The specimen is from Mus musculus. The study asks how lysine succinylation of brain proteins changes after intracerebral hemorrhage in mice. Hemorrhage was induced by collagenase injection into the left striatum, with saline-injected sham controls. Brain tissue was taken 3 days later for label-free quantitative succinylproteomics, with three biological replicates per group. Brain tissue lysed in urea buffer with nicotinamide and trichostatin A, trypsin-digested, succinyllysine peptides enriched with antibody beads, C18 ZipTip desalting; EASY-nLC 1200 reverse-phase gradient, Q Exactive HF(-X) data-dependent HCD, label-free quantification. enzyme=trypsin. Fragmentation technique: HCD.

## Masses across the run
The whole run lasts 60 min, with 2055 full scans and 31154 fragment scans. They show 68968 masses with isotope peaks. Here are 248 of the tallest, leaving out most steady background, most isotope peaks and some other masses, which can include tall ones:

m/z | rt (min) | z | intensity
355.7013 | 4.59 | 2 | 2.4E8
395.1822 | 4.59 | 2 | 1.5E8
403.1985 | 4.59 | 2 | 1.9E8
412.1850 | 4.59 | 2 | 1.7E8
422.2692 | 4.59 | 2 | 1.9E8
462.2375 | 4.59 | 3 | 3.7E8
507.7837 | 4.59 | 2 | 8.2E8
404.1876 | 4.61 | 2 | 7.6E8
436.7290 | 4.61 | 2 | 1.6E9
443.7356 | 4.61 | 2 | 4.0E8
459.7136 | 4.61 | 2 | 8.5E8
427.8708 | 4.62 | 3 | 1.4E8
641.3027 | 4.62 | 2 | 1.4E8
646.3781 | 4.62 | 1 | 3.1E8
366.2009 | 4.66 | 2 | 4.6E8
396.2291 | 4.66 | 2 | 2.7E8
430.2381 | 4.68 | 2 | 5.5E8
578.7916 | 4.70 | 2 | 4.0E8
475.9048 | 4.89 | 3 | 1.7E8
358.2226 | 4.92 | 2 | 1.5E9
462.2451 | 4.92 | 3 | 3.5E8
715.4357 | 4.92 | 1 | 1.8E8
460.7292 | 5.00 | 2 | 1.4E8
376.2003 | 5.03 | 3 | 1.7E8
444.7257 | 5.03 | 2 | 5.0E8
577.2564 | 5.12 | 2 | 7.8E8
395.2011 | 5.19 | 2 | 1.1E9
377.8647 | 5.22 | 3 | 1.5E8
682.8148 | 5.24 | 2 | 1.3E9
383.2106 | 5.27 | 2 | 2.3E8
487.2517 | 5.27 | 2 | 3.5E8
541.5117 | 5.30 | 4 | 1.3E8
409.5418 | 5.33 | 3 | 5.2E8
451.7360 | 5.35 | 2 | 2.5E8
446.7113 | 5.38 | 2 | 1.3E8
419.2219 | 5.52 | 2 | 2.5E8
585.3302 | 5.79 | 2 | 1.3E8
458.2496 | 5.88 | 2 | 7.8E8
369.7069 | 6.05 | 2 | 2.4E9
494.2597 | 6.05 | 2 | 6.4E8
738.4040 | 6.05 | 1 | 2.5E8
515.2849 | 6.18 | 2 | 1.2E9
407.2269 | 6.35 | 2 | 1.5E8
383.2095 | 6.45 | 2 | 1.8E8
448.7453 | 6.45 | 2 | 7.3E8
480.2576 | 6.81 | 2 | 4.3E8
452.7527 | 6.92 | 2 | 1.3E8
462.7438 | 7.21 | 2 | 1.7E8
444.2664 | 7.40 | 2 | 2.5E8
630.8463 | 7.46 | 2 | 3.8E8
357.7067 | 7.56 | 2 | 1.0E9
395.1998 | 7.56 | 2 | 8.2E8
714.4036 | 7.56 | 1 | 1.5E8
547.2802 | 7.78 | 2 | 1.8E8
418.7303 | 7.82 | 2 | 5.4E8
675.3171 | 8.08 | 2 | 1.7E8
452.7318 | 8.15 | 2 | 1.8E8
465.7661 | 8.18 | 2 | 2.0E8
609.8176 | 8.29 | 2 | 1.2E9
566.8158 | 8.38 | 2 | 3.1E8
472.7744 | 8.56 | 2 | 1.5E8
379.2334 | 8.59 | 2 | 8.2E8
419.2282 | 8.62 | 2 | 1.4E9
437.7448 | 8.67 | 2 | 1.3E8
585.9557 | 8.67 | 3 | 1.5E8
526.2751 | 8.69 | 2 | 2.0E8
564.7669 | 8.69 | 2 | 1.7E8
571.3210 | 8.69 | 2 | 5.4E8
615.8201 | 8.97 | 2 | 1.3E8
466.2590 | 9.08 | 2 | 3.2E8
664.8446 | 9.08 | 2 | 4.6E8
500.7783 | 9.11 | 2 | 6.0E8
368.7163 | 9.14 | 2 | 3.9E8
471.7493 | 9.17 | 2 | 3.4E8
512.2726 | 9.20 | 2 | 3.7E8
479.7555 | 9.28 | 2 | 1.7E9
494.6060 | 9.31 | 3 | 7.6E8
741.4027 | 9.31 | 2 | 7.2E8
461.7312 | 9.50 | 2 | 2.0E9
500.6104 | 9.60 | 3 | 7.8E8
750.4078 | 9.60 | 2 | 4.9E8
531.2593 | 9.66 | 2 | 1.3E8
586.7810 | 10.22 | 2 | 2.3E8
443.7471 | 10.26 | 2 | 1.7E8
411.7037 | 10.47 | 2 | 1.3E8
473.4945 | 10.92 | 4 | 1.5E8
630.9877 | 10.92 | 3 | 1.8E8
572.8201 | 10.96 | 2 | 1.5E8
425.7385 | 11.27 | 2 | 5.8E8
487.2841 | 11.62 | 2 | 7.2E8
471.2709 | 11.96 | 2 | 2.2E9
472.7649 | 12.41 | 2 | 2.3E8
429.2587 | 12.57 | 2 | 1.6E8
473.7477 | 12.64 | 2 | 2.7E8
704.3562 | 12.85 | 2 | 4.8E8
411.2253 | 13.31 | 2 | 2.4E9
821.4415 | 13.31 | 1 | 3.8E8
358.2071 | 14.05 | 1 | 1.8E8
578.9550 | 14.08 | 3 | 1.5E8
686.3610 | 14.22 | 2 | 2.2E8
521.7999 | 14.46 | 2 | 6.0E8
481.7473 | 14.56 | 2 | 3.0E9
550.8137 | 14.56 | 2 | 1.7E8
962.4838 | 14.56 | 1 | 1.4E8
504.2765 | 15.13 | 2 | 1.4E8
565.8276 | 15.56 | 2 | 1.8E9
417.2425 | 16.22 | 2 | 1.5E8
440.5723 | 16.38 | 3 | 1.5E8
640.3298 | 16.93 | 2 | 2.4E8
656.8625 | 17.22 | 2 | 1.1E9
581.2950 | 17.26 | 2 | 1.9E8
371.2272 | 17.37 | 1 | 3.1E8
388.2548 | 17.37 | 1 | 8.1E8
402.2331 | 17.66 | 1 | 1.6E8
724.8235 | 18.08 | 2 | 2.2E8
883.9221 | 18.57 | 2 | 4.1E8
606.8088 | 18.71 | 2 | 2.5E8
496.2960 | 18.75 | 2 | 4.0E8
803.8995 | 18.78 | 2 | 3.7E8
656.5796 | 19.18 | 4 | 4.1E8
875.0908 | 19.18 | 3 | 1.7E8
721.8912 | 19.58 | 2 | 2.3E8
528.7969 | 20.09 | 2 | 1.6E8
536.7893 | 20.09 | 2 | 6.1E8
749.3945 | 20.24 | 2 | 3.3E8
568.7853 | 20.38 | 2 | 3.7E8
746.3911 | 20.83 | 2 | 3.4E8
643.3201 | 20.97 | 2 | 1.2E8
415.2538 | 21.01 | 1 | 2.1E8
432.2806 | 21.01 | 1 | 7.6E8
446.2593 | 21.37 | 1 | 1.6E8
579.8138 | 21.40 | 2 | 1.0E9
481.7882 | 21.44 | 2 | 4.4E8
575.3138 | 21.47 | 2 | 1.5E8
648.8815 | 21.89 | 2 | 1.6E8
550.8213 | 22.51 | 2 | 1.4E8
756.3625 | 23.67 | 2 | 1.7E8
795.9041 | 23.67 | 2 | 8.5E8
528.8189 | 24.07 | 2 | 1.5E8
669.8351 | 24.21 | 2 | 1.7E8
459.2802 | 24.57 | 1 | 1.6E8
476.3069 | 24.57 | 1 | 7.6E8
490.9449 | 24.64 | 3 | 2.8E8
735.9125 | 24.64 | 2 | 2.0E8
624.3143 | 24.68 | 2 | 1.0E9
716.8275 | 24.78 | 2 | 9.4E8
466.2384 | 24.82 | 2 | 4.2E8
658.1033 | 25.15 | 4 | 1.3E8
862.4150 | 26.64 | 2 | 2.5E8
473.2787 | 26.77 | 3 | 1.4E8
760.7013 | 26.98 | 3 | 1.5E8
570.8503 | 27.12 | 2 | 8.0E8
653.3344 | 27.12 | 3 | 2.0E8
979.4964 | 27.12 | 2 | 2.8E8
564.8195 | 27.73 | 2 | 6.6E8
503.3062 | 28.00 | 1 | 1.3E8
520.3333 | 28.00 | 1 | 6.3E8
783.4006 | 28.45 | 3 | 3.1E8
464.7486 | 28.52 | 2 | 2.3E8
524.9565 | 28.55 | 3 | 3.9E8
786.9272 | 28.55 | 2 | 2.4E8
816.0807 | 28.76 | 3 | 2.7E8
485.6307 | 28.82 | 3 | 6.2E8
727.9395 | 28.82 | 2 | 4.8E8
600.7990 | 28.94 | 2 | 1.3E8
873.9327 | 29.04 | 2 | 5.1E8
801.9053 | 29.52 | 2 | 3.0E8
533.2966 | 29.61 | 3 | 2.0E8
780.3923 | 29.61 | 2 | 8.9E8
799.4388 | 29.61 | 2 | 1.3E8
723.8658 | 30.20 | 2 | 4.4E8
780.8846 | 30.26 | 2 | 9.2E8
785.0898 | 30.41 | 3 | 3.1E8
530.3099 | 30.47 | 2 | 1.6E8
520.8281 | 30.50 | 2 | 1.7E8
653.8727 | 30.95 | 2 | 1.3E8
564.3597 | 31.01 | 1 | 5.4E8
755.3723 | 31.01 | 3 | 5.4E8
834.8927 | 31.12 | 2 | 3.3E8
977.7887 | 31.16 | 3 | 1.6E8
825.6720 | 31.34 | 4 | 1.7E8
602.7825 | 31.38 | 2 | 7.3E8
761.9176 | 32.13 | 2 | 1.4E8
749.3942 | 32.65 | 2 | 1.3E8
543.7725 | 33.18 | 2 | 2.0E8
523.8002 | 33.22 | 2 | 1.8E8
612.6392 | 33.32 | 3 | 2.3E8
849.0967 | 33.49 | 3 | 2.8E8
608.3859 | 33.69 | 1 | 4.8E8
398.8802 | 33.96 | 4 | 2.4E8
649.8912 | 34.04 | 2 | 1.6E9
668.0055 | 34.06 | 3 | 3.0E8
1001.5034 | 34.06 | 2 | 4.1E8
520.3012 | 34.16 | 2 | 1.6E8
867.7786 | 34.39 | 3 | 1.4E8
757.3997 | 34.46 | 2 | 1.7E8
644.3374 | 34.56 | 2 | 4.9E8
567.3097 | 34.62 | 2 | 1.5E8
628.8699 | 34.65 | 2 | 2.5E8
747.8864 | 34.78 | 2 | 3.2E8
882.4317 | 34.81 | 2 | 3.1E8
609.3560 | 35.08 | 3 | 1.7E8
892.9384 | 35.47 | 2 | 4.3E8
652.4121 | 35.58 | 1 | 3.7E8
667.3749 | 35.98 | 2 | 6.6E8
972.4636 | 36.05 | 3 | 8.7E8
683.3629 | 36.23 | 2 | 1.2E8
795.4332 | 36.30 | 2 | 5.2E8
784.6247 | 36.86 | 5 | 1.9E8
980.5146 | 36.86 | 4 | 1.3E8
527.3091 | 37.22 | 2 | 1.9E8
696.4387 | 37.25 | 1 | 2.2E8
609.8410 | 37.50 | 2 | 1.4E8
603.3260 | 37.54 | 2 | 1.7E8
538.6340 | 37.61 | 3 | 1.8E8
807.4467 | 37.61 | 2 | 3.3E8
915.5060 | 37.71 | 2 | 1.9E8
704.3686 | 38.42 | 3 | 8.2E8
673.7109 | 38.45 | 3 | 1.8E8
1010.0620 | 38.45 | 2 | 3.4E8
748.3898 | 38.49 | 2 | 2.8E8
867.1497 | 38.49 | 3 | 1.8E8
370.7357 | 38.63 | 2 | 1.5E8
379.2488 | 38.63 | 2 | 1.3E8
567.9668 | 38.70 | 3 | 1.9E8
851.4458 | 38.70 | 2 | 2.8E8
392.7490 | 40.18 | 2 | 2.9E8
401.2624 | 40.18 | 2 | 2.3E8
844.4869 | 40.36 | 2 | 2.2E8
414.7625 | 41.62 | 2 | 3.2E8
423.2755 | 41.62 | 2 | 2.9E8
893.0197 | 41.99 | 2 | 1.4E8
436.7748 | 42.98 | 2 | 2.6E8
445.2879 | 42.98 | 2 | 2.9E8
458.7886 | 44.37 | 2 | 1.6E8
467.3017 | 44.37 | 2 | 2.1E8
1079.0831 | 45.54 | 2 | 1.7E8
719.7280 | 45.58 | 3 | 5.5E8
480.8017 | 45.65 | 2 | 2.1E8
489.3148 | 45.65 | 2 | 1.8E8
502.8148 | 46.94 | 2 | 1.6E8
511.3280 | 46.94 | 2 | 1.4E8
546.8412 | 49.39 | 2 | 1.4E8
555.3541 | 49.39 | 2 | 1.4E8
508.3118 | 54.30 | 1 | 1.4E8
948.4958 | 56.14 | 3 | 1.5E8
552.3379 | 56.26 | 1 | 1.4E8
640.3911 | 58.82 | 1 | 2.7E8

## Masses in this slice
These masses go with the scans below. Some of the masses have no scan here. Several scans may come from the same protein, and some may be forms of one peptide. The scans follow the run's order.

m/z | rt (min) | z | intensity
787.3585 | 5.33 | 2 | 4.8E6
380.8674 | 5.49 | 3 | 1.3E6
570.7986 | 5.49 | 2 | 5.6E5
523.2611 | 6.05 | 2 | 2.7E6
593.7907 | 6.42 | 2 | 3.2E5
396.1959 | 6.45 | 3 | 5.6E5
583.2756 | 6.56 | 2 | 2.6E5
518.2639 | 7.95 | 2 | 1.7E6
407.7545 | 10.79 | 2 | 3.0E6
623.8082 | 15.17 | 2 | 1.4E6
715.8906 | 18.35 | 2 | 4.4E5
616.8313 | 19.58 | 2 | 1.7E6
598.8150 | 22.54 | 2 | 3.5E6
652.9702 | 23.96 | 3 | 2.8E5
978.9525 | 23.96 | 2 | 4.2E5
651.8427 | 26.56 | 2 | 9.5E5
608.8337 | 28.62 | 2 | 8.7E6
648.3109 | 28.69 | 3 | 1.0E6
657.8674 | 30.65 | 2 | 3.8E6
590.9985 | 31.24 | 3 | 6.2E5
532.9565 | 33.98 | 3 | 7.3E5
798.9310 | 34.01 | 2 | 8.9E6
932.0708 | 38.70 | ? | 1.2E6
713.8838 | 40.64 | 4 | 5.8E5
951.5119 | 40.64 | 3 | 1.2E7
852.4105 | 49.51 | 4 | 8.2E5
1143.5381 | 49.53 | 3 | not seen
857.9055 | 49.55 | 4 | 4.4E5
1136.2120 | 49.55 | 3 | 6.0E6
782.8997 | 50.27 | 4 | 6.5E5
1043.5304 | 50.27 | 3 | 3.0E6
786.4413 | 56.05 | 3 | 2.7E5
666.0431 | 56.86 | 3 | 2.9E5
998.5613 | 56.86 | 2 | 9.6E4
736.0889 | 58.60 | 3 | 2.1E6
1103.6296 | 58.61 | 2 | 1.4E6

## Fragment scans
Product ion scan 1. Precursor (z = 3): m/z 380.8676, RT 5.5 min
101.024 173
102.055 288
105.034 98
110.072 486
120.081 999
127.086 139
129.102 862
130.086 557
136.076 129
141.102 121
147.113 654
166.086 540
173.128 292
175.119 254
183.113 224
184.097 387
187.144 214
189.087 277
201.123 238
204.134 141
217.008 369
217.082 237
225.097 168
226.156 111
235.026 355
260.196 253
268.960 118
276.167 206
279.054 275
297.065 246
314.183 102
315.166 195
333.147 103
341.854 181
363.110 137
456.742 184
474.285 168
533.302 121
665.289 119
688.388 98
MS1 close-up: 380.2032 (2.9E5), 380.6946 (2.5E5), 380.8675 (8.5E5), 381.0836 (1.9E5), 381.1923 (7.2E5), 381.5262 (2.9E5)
Peaks accounted for:
Imm-E	102.055
Imm-H	110.072
y1-18	129.102
y1-17	130.086
y1	147.113
a1	201.123
y2	260.196
y8(2+)	456.742
y6	688.388
Sequences that fit:
1) K(succ)SHEAEVLK - confident

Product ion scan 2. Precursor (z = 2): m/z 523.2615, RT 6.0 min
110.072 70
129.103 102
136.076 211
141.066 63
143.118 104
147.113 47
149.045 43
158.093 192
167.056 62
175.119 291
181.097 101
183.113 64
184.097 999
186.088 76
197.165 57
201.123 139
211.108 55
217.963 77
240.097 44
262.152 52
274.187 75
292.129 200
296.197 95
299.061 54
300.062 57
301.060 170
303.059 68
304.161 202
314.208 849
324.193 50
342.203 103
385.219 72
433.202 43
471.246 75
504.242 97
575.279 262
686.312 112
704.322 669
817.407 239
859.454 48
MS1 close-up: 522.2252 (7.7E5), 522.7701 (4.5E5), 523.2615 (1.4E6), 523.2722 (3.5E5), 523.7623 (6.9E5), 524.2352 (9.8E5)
Peaks accounted for:
y1-17	158.093
y1	175.119
a1	201.123
y2	304.161
a2	314.208
b2-18	324.193
b2	342.203
y3	433.202
b3	471.246
y4	504.242
y5	575.279
y6-18	686.312
y6	704.322
y7	817.407
Sequences that fit:
1) K(succ)LEAAEER - confident

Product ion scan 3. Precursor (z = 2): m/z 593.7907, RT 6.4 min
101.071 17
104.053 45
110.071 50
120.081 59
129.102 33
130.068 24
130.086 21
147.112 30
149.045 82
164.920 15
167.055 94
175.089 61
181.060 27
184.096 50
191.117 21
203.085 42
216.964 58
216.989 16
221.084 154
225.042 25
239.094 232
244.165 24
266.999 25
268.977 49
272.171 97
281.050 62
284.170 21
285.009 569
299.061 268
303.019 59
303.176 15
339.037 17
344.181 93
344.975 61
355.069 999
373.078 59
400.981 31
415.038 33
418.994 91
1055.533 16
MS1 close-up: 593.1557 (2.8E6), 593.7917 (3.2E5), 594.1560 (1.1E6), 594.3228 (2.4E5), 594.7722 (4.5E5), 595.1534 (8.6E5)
Peaks accounted for:
Imm-M	104.053
Imm-H	110.071
y1-18	129.102
y1-17	130.086
y1	147.112
a2	175.089
b2	203.085
y2	284.170
y8	1055.533
Sequences that fit:
1) MAEEK(succ)LTHK - fairly confident

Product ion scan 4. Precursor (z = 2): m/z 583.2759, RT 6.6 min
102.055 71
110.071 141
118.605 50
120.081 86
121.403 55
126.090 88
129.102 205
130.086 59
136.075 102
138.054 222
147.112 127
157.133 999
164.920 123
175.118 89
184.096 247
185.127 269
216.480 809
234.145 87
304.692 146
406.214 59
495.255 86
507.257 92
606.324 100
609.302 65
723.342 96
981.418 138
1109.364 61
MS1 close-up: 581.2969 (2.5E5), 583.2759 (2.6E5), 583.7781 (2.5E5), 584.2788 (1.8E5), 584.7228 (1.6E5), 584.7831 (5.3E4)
Peaks accounted for:
Imm-E	102.055
Imm-F	120.081
y1-18	129.102
y1-17	130.086
y1	147.112
a2	157.133
b2	185.127
y2	234.145
y4	495.255
y5	609.302
y6	723.342
y8	981.418
Sequences that fit:
1) AIEENNNFSK - leaning
2) ALEENNNFSK - doubtful
These differ only by I and L, which have the same mass.

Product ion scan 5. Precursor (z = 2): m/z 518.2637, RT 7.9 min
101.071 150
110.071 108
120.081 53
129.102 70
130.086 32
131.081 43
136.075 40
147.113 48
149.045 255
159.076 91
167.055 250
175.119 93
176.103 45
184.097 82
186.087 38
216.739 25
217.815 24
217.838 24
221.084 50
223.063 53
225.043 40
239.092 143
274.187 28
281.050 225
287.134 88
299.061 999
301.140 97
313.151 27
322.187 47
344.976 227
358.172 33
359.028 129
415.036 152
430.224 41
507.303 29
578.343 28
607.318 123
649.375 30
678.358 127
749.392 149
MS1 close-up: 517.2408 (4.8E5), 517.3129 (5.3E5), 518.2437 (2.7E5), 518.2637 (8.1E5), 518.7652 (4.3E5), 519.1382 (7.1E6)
Peaks accounted for:
Imm-Q	101.071
Imm-F	120.081
a2	131.081
b2	159.076
y1	175.119
b3	287.134
y2	322.187
b4	358.172
y4	607.318
y5	678.358
y6	749.392
Sequences that fit:
1) TGQAAGK(succ)FR - fairly confident

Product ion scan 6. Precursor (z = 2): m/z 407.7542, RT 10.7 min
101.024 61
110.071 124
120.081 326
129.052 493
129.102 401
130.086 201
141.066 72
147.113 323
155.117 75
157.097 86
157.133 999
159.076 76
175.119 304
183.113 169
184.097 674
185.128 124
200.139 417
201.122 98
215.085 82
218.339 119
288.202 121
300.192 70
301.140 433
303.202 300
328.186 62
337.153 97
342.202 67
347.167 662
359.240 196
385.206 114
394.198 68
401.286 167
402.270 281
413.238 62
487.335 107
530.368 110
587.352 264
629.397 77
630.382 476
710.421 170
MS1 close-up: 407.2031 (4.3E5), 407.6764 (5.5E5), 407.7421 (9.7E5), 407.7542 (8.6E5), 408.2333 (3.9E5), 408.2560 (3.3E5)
Peaks accounted for:
y1-18	129.102
y1-17	130.086
y1	147.113
a2	157.133
b2	185.128
y3	303.202
internal K(succ)VG	385.206
y4	402.270
b3	413.238
y5	630.382
Sequences that fit:
1) AIK(succ)VGVK - fairly confident

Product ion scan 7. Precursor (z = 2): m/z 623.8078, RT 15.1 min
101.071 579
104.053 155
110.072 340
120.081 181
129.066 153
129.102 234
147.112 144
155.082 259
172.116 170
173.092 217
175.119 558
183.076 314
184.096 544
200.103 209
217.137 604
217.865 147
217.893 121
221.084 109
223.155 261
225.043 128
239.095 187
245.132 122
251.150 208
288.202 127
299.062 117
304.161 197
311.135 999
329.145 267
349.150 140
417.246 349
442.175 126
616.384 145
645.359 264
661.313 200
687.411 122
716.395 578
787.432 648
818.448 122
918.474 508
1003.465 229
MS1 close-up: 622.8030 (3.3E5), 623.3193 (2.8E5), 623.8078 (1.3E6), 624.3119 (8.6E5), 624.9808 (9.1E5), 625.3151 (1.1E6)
Peaks accounted for:
Imm-Q	101.071
Imm-M	104.053
a2	173.092
y1	175.119
b2-18	183.076
internal AQ	200.103
y2	304.161
b3-18	311.135
b3	329.145
y3	417.246
b4-18	442.175
y4	645.359
y5	716.395
y6	787.432
y7	918.474
Sequences that fit:
1) EAQMAAK(succ)LER - confident

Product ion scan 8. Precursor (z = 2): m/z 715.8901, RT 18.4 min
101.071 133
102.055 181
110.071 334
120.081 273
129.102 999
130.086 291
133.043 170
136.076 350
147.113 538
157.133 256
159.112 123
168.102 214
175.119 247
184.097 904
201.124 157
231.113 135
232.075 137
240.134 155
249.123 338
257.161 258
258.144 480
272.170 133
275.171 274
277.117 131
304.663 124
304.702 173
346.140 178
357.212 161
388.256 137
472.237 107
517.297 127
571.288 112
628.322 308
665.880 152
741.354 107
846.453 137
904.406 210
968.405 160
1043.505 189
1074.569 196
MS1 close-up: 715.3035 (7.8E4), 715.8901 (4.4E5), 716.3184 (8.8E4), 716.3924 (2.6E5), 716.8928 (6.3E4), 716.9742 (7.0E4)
Peaks accounted for:
Imm-Q	101.071
Imm-E	102.055
y1-18	129.102
y1-17	130.086
y1	147.113
y2-18	257.161
y2-17	258.144
y2	275.171
b2	357.212
y3	388.256
b3	472.237
y4	517.297
y5-18	628.322
y7	846.453
y9	1074.569
Sequences that fit:
1) KK(succ)DLSLEEIQK - tentative
2) K(succ)KDLSLEEIQK - tentative
Localization is not certain.

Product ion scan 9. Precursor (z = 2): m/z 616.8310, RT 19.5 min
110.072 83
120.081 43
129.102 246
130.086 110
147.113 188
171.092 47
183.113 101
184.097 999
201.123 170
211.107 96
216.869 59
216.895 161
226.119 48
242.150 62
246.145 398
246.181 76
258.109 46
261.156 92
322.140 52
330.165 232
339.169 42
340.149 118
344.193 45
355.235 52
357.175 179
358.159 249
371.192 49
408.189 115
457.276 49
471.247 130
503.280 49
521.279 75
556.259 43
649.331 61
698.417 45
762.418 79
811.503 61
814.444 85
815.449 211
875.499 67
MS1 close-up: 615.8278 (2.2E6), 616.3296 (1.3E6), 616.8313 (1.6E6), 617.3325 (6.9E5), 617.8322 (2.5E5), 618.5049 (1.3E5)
Peaks accounted for:
y1-18	129.102
y1-17	130.086
y1	147.113
a1	201.123
y2	261.156
a2	330.165
b2-18	340.149
y3-64	344.193
internal ILQ	355.235
b2	358.159
y3	408.189
y4-64	457.276
b3	471.247
y4	521.279
y5	649.331
y6-64	698.417
y6	762.418
y7-64	811.503
y7	875.499
Sequences that fit:
1) K(succ)EILQIM(ox)NK - confident

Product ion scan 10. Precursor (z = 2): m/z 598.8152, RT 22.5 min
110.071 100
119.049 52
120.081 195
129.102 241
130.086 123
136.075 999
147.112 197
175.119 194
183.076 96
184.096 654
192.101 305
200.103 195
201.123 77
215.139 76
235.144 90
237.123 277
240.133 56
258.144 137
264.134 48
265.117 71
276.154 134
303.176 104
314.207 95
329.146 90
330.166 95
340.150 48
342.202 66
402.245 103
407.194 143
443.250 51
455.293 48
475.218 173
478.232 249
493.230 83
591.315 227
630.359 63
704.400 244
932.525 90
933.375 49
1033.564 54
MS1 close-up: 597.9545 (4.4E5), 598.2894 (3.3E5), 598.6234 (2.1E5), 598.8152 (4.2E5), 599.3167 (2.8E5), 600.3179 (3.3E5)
Peaks accounted for:
y1-18	129.102
y1-17	130.086
Imm-Y	136.075
y1	147.112
a2	237.123
y2-18	258.144
b2	265.117
y2	276.154
internal K(succ)I-28	314.207
internal TK(succ)	330.166
internal K(succ)I	342.202
y3	407.194
internal TK(succ)I	443.250
b3-18	475.218
y4	478.232
b3	493.230
y5	591.315
y6	704.400
y8	1033.564
Sequences that fit:
1) YTK(succ)IIAMEK - confident

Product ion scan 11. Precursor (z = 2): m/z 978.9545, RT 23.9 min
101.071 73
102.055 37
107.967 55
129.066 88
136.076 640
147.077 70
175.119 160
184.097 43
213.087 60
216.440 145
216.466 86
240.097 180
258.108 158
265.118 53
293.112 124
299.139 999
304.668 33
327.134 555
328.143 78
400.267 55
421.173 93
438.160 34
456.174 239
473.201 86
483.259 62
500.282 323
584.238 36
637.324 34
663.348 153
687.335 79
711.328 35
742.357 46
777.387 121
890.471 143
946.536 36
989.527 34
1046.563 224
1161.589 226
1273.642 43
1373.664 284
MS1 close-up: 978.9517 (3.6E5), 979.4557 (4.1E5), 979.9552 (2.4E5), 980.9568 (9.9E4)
Peaks accounted for:
Imm-Q	101.071
Imm-E	102.055
Imm-Y	136.076
y1	175.119
internal PD	213.087
internal EQ-18	240.097
internal EQ	258.108
internal YE-28	265.118
internal YE	293.112
a2	299.139
b2	327.134
internal YEQ	421.173
b3-18	438.160
b3	456.174
y3-17	483.259
y3	500.282
b4	584.238
y4	663.348
y11(2+)	687.335
y12-18(2+)	742.357
y5	777.387
y6	890.471
y8	1046.563
y9	1161.589
y11	1373.664
Sequences that fit:
1) YYEQPDN(deam)GVLNYPK(succ)R - fairly confident

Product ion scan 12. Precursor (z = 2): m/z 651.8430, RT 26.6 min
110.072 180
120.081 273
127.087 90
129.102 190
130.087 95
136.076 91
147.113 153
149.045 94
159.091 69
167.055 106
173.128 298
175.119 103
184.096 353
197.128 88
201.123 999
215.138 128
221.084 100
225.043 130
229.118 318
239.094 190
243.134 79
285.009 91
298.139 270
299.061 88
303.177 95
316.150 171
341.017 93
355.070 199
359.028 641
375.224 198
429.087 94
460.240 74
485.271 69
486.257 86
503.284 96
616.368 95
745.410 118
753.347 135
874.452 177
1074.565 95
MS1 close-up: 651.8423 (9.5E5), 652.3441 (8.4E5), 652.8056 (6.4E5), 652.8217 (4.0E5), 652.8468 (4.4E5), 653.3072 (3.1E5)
Peaks accounted for:
y1-18	129.102
y1-17	130.087
y1	147.113
a2	201.123
internal LE-28	215.138
b2	229.118
internal LE	243.134
b3-18	298.139
b3	316.150
y2	375.224
y7-18(2+)	485.271
y3-17	486.257
y3	503.284
y4	616.368
y5	745.410
y6	874.452
y8	1074.565
Sequences that fit:
1) DLSLEEIQK(succ)K - confident

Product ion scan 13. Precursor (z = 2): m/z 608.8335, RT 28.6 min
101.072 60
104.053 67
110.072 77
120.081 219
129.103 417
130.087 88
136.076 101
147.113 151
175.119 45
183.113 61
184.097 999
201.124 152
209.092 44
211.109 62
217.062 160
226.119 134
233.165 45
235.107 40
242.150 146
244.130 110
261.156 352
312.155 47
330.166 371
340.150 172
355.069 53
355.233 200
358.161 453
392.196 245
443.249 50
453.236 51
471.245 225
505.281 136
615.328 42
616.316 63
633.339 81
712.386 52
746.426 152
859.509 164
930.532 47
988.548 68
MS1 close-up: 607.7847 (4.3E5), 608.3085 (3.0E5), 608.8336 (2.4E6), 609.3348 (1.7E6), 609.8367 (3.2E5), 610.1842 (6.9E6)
Against scan 9, the neutral mass is about 16.00 Da lighter. Recurring here: scan 9's b2, b3, y1 and y2. Moved by the same mass: that scan's y3 to 392.196, y4 to 505.281, y5 to 633.339, y6 to 746.426, y7 to 859.509.
Peaks accounted for:
Imm-Q	101.072
Imm-M	104.053
y1-18	129.103
y1-17	130.087
y1	147.113
a1	201.124
internal LQ	242.150
y2-17	244.130
y2	261.156
a2	330.166
b2-18	340.150
internal ILQ	355.233
b2	358.161
y3	392.196
a3	443.249
b3-18	453.236
b3	471.245
y4	505.281
y5-17	616.316
y5	633.339
b5	712.386
y6	746.426
y7	859.509
y8	988.548
Sequences that fit:
1) K(succ)EILQIMNK - confident

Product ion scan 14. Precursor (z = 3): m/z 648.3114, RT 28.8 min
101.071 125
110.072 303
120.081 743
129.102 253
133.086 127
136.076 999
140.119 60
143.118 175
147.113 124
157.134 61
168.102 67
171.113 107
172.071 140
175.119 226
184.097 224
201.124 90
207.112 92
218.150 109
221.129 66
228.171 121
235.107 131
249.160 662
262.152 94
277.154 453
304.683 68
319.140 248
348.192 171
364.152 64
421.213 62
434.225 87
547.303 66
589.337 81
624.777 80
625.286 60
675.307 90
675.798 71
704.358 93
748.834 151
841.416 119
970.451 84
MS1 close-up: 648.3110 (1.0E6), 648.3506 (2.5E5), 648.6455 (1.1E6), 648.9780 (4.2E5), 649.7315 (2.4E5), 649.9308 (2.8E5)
Peaks accounted for:
Imm-H	110.072
Imm-F	120.081
Imm-Y	136.076
internal AV-28	143.118
internal AV	171.113
y1	175.119
internal YA-28	207.112
internal YA	235.107
a2	249.160
y2	262.152
b2	277.154
b3	348.192
internal FTD	364.152
y6(2+)	421.213
y4	589.337
y9(2+)	624.777
y10(2+)	675.307
y5	704.358
y11(2+)	748.834
y6	841.416
y7	970.451
Sequences that fit:
1) LYAVFTDYEHDK(succ)VSR - confident

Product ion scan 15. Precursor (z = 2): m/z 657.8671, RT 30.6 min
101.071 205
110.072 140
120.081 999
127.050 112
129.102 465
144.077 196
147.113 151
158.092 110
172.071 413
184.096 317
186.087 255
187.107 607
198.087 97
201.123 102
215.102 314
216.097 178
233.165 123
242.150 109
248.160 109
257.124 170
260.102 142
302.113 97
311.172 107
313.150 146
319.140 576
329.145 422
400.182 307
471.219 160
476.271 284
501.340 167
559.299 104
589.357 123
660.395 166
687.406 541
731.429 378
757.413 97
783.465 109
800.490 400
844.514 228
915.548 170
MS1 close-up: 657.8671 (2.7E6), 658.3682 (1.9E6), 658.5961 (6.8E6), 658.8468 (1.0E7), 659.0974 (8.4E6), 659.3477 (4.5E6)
Peaks accounted for:
y1-18	129.102
y1	147.113
a2	187.107
b2	215.102
y2	248.160
internal NAA	257.124
b3	329.145
b4	400.182
b5	471.219
y3	476.271
y4	589.357
y5	660.395
y6	731.429
y7	844.514
y8	915.548
Sequences that fit:
1) DVNAAIAAIK(succ)TK - confident

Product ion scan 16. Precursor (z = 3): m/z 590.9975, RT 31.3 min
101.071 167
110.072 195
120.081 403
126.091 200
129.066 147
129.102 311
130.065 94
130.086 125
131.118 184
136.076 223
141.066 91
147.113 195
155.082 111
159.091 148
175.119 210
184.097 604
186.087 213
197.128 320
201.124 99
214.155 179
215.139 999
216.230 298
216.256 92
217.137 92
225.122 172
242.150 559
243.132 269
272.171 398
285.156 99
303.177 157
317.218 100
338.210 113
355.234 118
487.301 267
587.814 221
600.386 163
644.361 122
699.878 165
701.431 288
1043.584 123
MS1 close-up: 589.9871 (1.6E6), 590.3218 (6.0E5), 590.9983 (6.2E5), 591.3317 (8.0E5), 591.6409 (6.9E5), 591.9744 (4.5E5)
Peaks accounted for:
Imm-Q	101.071
y1	175.119
a2	215.139
b2-18	225.122
b2	243.132
y2	272.171
b3-18	338.210
internal ILQ	355.234
y4	487.301
y9(2+)	587.814
y5	600.386
y10(2+)	644.361
y11-17(2+)	699.878
y6	701.431
y8	1043.584
Sequences that fit:
1) EILQIMNK(succ)TISKPR - confident

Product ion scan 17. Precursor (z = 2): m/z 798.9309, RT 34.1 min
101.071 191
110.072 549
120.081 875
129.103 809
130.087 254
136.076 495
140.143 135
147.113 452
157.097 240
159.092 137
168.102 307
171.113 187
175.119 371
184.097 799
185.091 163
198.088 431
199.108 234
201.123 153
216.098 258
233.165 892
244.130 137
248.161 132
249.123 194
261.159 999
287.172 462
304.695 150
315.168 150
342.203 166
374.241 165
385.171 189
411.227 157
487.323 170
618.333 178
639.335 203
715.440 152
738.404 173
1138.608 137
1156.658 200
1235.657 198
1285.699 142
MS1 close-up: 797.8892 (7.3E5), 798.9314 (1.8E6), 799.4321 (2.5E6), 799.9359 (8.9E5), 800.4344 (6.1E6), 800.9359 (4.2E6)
Peaks accounted for:
Imm-F	120.081
y1-18	129.103
y1-17	130.087
Imm-Y	136.076
y1	147.113
internal PS-28	157.097
internal TP-28	171.113
internal PS	185.091
internal TP	199.108
a2	233.165
y2	248.161
internal FT	249.123
b2	261.159
internal EIV	342.203
internal PSAE	385.171
y3	411.227
y10(2+)	618.333
y4	639.335
y5	738.404
y9	1138.608
y10	1235.657
Sequences that fit:
1) IFTPSAEIVK(succ)YTK - confident

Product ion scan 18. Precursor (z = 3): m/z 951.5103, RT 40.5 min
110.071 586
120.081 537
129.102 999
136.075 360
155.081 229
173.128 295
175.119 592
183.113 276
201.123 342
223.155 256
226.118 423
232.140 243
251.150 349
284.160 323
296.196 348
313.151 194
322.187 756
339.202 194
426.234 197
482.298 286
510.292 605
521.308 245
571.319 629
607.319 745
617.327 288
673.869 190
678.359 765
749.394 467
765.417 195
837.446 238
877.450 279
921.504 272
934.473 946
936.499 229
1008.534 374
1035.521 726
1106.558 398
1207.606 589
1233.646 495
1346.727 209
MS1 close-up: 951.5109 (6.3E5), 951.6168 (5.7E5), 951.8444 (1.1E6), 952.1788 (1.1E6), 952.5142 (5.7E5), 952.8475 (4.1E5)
Against scan 5, the neutral mass is about 1817.00 Da heavier. Recurring here: that scan's y1, y2, y4, y5 and y6.
Peaks accounted for:
Imm-F	120.081
internal GP	155.081
internal VT-28	173.128
y1	175.119
internal VT-18	183.113
internal VT	201.123
internal PGA	226.118
internal VSP	284.160
internal PASG	313.151
y2	322.187
internal PGAI	339.202
a5	482.298
b5	510.292
y4	607.319
y5	678.359
y6	749.394
b8	765.417
y16-17(2+)	837.446
y7	877.450
b10	921.504
y8	934.473
b11	1008.534
y9	1035.521
y10	1106.558
y11	1207.606
b14	1233.646
b15	1346.727
Sequences that fit:
1) LEGPLPASGVSPGAIVTVTATGQAAGK(succ)FR - confident

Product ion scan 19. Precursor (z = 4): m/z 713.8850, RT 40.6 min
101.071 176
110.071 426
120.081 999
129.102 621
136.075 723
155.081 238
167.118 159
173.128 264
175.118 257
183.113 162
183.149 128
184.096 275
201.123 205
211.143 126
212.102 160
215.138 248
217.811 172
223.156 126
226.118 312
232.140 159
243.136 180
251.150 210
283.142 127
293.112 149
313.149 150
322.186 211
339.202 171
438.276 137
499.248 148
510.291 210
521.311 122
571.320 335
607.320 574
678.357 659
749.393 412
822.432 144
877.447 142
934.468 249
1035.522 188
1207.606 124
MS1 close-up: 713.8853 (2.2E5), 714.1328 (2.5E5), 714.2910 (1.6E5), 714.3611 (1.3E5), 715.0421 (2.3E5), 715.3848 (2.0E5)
Same neutral mass as scan 18, at another charge and at about the same time. Shared peaks include scan 18's y2, y4, y5, y6, y7, y8, y9 and y11.
Peaks accounted for:
Imm-Q	101.071
Imm-F	120.081
internal GP	155.081
internal VT-28	173.128
y1	175.118
internal VT-18	183.113
internal PL-28	183.149
internal VT	201.123
internal PL	211.143
a2	215.138
internal PGA	226.118
b2	243.136
internal PASG	313.149
y2	322.186
internal PGAI	339.202
internal PASGVS	499.248
b5	510.291
y4	607.320
y5	678.357
y6	749.393
b9	822.432
y7	877.447
y8	934.468
y9	1035.522
y11	1207.606
Sequences that fit:
1) LEGPLPASGVSPGAIVTVTATGQAAGK(succ)FR - fairly confident

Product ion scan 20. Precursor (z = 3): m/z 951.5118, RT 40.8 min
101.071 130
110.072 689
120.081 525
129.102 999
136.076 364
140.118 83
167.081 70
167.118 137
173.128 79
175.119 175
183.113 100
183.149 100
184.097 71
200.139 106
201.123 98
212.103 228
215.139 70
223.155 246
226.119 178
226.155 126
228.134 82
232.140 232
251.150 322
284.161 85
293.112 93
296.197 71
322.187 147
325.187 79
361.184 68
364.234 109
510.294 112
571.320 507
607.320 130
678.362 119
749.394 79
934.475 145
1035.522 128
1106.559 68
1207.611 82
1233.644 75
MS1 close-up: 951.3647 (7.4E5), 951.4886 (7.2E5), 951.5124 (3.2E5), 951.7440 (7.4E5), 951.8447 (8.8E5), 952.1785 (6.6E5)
Same neutral mass as scan 19, at another charge and at about the same time. Shared peaks include that scan's y1, y2, y4, y5, y6, y8, y9 and y11.
Peaks accounted for:
Imm-Q	101.071
Imm-F	120.081
y1	175.119
a2	215.139
internal PGA	226.119
internal VSP	284.161
y2	322.187
b5	510.294
y4	607.320
y5	678.362
y6	749.394
y8	934.475
y9	1035.522
y10	1106.559
y11	1207.611
b14	1233.644
Sequences that fit:
1) LEGPLPASGVSPGAIVTVTATGQAAGK(succ)FR - fairly confident

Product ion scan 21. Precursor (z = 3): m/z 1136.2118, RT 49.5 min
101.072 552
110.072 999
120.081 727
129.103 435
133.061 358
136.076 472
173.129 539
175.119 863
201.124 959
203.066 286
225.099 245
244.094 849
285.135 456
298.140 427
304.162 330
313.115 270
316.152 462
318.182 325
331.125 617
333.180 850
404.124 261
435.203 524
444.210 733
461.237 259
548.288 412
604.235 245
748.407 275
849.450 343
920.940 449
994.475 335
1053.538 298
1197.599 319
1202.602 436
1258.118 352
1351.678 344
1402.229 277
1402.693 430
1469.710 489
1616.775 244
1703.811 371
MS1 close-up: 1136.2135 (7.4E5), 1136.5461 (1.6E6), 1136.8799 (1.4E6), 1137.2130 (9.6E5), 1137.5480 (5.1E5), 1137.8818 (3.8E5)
Peaks accounted for:
Imm-Q	101.072
Imm-H	110.072
Imm-F	120.081
a2	173.129
y1	175.119
b2	201.124
internal SD	203.066
internal HS	225.099
internal DQ	244.094
internal FH	285.135
b3-18	298.140
y2	304.162
internal SDQ-18	313.115
b3	316.152
internal GFL	318.182
internal SDQ	331.125
internal DQC(cam)	404.124
y3	435.203
b4	444.210
y4	548.288
b5	604.235
y6	748.407
y7	849.450
y18(2+)	920.940
y19(2+)	994.475
y9	1053.538
y11	1197.599
y23(2+)	1202.602
y24-17(2+)	1258.118
y26(2+)	1351.678
y15	1469.710
y16	1616.775
b15	1703.811
Sequences that fit:
1) LSDQC(cam)TGLQGFLVFHSFGGGTGSGFTSLLMER - confident

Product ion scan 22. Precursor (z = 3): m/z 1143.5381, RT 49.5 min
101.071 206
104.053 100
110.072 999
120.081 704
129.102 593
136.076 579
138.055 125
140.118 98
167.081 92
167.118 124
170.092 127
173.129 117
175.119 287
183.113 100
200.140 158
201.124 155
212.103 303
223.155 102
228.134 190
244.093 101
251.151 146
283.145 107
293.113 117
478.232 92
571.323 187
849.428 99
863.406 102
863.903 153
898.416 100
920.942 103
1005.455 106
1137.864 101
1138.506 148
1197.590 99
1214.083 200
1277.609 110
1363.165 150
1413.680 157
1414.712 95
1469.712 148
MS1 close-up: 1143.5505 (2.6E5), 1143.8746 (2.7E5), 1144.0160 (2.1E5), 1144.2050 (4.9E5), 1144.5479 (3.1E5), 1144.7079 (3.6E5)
Peaks accounted for: nothing assigned
Sequences that fit: no peptide assigned

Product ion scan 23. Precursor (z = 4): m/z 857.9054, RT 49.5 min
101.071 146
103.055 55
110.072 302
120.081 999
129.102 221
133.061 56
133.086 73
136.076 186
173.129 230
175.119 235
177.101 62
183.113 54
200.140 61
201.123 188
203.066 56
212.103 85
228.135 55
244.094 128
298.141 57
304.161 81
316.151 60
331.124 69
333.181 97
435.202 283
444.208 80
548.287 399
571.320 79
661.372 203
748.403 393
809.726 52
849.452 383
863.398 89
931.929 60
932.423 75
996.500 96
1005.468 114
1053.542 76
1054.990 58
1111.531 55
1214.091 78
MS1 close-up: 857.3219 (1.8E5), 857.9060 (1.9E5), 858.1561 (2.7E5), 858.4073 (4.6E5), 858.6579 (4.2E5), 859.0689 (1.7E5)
Peaks accounted for: nothing assigned
Sequences that fit: no confident match

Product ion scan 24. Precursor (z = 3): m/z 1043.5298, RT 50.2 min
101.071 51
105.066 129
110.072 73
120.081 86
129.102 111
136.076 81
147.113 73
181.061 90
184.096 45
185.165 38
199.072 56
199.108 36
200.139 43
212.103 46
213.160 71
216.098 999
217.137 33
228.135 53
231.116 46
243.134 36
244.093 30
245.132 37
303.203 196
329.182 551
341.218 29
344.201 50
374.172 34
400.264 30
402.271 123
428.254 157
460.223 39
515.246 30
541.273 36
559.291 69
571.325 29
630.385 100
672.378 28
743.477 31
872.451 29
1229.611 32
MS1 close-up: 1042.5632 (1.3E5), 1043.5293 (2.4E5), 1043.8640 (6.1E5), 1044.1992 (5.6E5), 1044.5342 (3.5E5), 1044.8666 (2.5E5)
Compared with scan 6, this peptide measures about 2314.07 Da heavier. Recurring here: that scan's y1, y3, y4 and y5.
Peaks accounted for:
Imm-Q	101.071
Imm-H	110.072
Imm-F	120.081
y1-18	129.102
y1	147.113
internal IV-28	185.165
b2-17	199.072
internal NI-28	200.139
internal IV	213.160
b2	216.098
internal ML-28	217.137
internal NI	228.135
internal VM	231.116
internal LE	243.134
internal EN	244.093
internal ML	245.132
y3	303.203
b3	329.182
internal QIV	341.218
internal IVM	344.201
internal MLE	374.172
y4	402.271
b4	428.254
b5	559.291
y5	630.385
b6	672.378
b8	872.451
Sequences that fit:
1) SQIVMLEASAENILQQDFC(cam)HAIK(succ)VGVK - fairly confident

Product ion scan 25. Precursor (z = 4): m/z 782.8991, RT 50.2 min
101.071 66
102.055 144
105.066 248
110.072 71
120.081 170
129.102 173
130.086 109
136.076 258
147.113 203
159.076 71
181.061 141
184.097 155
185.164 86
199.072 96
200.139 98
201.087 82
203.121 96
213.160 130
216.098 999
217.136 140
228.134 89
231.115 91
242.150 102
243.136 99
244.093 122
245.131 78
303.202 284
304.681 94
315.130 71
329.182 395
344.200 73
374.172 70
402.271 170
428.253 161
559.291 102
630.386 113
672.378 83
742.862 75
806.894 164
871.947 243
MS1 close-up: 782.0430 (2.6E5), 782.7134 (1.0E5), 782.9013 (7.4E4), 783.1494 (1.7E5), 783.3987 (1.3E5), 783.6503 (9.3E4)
Same neutral mass as scan 24, in a different charge state and at about the same time. The peaks in common include scan 24's b3, b4, b5, b6, y1, y3, y4 and y5.
Peaks accounted for:
Imm-Q	101.071
Imm-E	102.055
Imm-H	110.072
Imm-F	120.081
y1-18	129.102
y1-17	130.086
y1	147.113
internal AS	159.076
internal IV-28	185.164
b2-17	199.072
internal NI-28	200.139
internal EA	201.087
internal VM-28	203.121
internal IV	213.160
b2	216.098
internal ML-28	217.136
internal NI	228.134
internal VM	231.115
internal QI	242.150
internal LE	243.136
internal EN	244.093
internal ML	245.131
y3	303.202
internal AEN	315.130
b3	329.182
internal IVM	344.200
internal MLE	374.172
y4	402.271
b4	428.253
b5	559.291
y5	630.386
b6	672.378
y12-17(2+)	742.862
y13-17(2+)	806.894
y14(2+)	871.947
Sequences that fit:
1) SQIVMLEASAENILQQDFC(cam)HAIK(succ)VGVK - fairly confident

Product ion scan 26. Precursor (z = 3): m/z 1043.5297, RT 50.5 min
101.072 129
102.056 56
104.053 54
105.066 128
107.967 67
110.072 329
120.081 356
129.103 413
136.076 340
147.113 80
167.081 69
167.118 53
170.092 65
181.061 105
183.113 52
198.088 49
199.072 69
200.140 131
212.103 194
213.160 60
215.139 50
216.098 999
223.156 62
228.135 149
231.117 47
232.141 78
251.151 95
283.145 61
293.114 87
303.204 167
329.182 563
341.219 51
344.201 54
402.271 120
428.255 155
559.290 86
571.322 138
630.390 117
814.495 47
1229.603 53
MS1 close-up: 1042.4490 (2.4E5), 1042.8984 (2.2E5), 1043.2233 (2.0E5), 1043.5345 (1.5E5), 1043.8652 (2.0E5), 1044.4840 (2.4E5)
The same neutral mass as scan 25, in a different charge state and at about the same time. Shared peaks include scan 25's b2, b3, b4, b5, y1, y3, y4 and y5.
Peaks accounted for:
Imm-Q	101.072
Imm-E	102.056
Imm-M	104.053
Imm-H	110.072
Imm-F	120.081
y1-18	129.103
y1	147.113
b2-18	198.088
b2-17	199.072
internal NI-28	200.140
internal IV	213.160
b2	216.098
internal NI	228.135
internal VM	231.117
y3	303.204
b3	329.182
internal QIV	341.219
internal IVM	344.201
y4	402.271
b4	428.255
b5	559.290
y5	630.390
y7	814.495
Sequences that fit:
1) SQIVMLEASAENILQQDFC(cam)HAIK(succ)VGVK - fairly confident

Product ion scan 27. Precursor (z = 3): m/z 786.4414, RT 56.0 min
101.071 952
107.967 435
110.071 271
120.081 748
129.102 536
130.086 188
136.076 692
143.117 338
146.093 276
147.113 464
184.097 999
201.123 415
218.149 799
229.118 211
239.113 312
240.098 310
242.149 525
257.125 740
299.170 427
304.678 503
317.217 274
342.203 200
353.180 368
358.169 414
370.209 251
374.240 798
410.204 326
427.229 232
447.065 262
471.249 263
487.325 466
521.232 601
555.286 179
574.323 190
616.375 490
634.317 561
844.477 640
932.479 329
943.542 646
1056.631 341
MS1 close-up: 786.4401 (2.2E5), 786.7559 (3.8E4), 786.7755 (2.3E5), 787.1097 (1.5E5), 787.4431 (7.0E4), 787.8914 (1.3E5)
Peaks accounted for:
Imm-Q	101.071
y1-18	129.102
y1-17	130.086
Imm-Y	136.076
y1	147.113
y2-17	201.123
y2	218.149
internal QI	242.149
internal QQ	257.125
internal IQG	299.170
y3	317.217
internal TQQ	358.169
internal QQI	370.209
y4	374.240
internal QGIQ	427.229
y5	487.325
b4	521.232
b5	634.317
y7	844.477
b8	932.479
y8	943.542
y9	1056.631
Sequences that fit:
1) YTQQIIQGIQQLVK(succ)EIGVAK - confident

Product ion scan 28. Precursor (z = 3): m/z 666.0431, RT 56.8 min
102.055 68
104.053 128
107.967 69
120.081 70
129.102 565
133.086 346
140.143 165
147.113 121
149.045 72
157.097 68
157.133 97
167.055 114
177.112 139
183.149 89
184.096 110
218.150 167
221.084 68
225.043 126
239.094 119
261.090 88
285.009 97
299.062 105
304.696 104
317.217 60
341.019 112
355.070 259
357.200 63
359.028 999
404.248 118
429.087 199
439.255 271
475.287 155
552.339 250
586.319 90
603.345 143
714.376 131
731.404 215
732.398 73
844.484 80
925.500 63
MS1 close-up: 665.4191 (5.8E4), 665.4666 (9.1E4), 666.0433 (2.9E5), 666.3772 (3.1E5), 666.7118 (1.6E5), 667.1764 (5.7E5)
Peaks accounted for:
Imm-E	102.055
Imm-M	104.053
a2	129.102
y1	147.113
b2	157.097
y2	218.150
y3	317.217
y7-18(2+)	357.200
y4	404.248
internal PIK(succ)	439.255
y5	475.287
internal PIK(succ)I	552.339
y6-17	586.319
y6	603.345
y7-17	714.376
y7	731.404
y8	844.484
b17(2+)	925.500
Sequences that fit:
1) GVPIK(succ)IIMEAIQQASVAK - fairly confident

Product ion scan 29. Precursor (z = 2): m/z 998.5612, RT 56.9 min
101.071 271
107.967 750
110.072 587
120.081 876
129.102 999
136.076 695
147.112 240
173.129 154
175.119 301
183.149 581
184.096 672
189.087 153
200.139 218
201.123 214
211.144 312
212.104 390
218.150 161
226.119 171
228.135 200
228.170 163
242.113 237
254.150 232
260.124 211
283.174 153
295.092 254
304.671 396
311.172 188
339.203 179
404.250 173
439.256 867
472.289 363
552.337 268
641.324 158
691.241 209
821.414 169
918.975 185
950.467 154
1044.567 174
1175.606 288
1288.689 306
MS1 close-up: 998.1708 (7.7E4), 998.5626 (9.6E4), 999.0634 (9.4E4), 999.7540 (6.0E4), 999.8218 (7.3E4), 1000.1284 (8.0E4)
Peaks accounted for:
Imm-Q	101.071
a2	129.102
y1	147.112
y2-18	200.139
y2-17	201.123
y2	218.150
b3	254.150
y4	404.250
internal PIK(succ)	439.256
internal PIK(succ)I	552.337
y10	1044.567
y11	1175.606
y12	1288.689
Sequences that fit:
1) GVPIK(succ)IIMEAIQQASVAK - tentative

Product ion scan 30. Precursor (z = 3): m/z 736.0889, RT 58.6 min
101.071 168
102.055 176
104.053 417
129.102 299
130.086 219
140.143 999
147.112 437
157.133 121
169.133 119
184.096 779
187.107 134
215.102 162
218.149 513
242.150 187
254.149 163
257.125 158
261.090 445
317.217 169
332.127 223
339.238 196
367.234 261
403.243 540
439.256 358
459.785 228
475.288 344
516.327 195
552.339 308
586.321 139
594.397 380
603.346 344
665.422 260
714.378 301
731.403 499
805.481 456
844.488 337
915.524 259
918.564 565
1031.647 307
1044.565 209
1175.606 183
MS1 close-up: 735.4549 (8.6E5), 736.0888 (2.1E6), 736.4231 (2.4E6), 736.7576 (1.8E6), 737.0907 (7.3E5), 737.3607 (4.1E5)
Compared with scan 28, this peptide measures about 210.14 Da heavier. Shared peaks include that scan's y1, y2, y3, y5, y6, y7 and y8. Shifted by that mass: scan 28's b2 to 367.234 (b4 here).
Peaks accounted for:
Imm-Q	101.071
Imm-E	102.055
Imm-M	104.053
y1-18	129.102
y1-17	130.086
y1	147.112
internal SV	187.107
y2	218.149
internal IQ	242.150
internal PGV	254.149
internal QQ	257.125
internal ME	261.090
y3	317.217
internal MEA	332.127
a4	339.238
b4	367.234
b7(2+)	403.243
internal PIK(succ)	439.256
b8(2+)	459.785
y5	475.288
b9(2+)	516.327
internal PIK(succ)I	552.339
y6-17	586.321
y6	603.346
internal PIK(succ)II	665.422
y7-17	714.378
y7	731.403
b7	805.481
y8	844.488
y9	915.524
b8	918.564
b9	1031.647
y10	1044.565
y11	1175.606
Sequences that fit:
1) LPGVPIK(succ)IIMEAIQQASVAK - confident

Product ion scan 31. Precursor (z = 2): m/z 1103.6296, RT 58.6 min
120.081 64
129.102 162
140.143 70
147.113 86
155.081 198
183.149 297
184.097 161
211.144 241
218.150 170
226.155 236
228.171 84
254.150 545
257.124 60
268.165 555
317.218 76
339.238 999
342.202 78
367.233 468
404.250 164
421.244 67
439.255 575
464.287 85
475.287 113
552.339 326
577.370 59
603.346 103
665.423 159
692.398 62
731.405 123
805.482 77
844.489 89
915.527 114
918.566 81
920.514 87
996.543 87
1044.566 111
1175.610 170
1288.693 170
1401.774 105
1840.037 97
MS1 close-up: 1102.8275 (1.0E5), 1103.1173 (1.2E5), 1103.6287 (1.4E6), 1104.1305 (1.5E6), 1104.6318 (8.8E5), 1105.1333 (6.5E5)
Same neutral mass as scan 30, in a different charge state and at about the same time. The peaks in common include scan 30's y3, y5, y6, y7, y8, y9, y10 and y11.
Peaks accounted for:
y1-18	129.102
y1	147.113
internal PG	155.081
a2	183.149
b2	211.144
y2	218.150
internal PGV	254.150
internal QQ	257.124
b3	268.165
y3	317.218
a4	339.238
internal IK(succ)	342.202
b4	367.233
y4	404.250
internal PIK(succ)	439.255
b5	464.287
y5	475.287
internal PIK(succ)I	552.339
b6	577.370
y6	603.346
internal PIK(succ)II	665.423
internal PGVPIK(succ)	692.398
y7	731.405
b7	805.482
y8	844.489
y9	915.527
b8	918.566
y16(2+)	920.514
y10	1044.566
y11	1175.610
y12	1288.693
y13	1401.774
y16	1840.037
Sequences that fit:
1) LPGVPIK(succ)IIMEAIQQASVAK - confident

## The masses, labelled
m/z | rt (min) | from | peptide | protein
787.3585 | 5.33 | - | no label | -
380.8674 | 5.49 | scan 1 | K(succ)SHEAEVLK | Stmn1
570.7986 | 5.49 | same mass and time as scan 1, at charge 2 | K(succ)SHEAEVLK | Stmn1
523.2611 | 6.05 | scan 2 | K(succ)LEAAEER | Stmn1 (or a close relative)
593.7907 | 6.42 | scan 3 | MAEEK(succ)LTHK | Stmn1
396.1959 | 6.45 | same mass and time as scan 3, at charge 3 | MAEEK(succ)LTHK | Stmn1
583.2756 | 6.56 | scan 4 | AIEENNNFSK (I or L uncertain) | Stmn1 (or a close relative)
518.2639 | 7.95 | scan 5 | TGQAAGK(succ)FR | Iba57
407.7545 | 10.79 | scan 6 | AIK(succ)VGVK | Pnpt1
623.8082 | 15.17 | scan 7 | EAQMAAK(succ)LER | Stmn1
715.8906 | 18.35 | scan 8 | KK(succ)DLSLEEIQK (site uncertain) | Stmn1 (or a close relative)
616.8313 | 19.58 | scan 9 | K(succ)EILQIM(ox)NK | Pnpt1
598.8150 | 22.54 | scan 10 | YTK(succ)IIAMEK | Pnpt1
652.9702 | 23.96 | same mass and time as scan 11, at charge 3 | YYEQPDN(deam)GVLNYPK(succ)R | Atp1b2
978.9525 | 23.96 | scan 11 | YYEQPDN(deam)GVLNYPK(succ)R | Atp1b2
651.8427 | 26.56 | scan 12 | DLSLEEIQK(succ)K | Stmn1 (or a close relative)
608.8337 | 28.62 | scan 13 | K(succ)EILQIMNK | Pnpt1
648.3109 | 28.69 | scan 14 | LYAVFTDYEHDK(succ)VSR | Pnpt1
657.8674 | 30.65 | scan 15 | DVNAAIAAIK(succ)TK | Tuba4a
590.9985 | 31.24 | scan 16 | EILQIMNK(succ)TISKPR | Pnpt1
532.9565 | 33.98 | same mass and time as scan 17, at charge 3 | IFTPSAEIVK(succ)YTK | Pnpt1
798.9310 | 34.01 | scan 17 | IFTPSAEIVK(succ)YTK | Pnpt1
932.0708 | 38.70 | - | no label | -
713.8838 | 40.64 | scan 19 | LEGPLPASGVSPGAIVTVTATGQAAGK(succ)FR | Iba57
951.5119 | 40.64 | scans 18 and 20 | LEGPLPASGVSPGAIVTVTATGQAAGK(succ)FR | Iba57
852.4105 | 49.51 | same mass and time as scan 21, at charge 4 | LSDQC(cam)TGLQGFLVFHSFGGGTGSGFTSLLMER | Tuba4a
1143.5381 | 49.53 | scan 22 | no label | -
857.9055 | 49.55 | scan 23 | no label | -
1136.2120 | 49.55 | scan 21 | LSDQC(cam)TGLQGFLVFHSFGGGTGSGFTSLLMER | Tuba4a
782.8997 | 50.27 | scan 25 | SQIVMLEASAENILQQDFC(cam)HAIK(succ)VGVK | Pnpt1
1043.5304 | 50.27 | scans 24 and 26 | SQIVMLEASAENILQQDFC(cam)HAIK(succ)VGVK | Pnpt1
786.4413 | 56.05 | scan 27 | YTQQIIQGIQQLVK(succ)EIGVAK | Pnpt1
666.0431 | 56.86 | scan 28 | GVPIK(succ)IIMEAIQQASVAK | Pnpt1
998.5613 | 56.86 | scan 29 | GVPIK(succ)IIMEAIQQASVAK (only a guess) | Pnpt1, if the peptide is right
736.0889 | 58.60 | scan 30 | LPGVPIK(succ)IIMEAIQQASVAK | Pnpt1
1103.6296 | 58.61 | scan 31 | LPGVPIK(succ)IIMEAIQQASVAK | Pnpt1

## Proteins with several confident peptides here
- Scans 1, 2, 3, 4, 7, 8 and 12: 7 peptides of Stathmin (Stmn1, P54227). These scans cover residues 42-60, 62-70, 86-104 and 113-122 of its 149 residues. 4 of the peptides could also come from a close relative.
- Scans 5, 18, 19 and 20: 2 peptides of Iron-sulfur cluster assembly factor IBA57, mitochondrial (Iba57, Q8CAK1). These scans cover residues 285-313 of its 358 residues.
- Scans 6, 9, 10, 13, 14, 16, 17, 24, 25, 26, 27, 28, 30 and 31: 10 peptides of Polyribonucleotide nucleotidyltransferase 1, mitochondrial (Pnpt1, Q8K1R3). These scans cover residues 224-270, 276-309 and 563-597 of its 783 residues. Scan 29 may belong here too.
- Scans 15 and 21: 2 peptides of Tubulin alpha-4A chain (Tuba4a, P68368). These scans cover residues 125-156 and 327-338 of its 448 residues.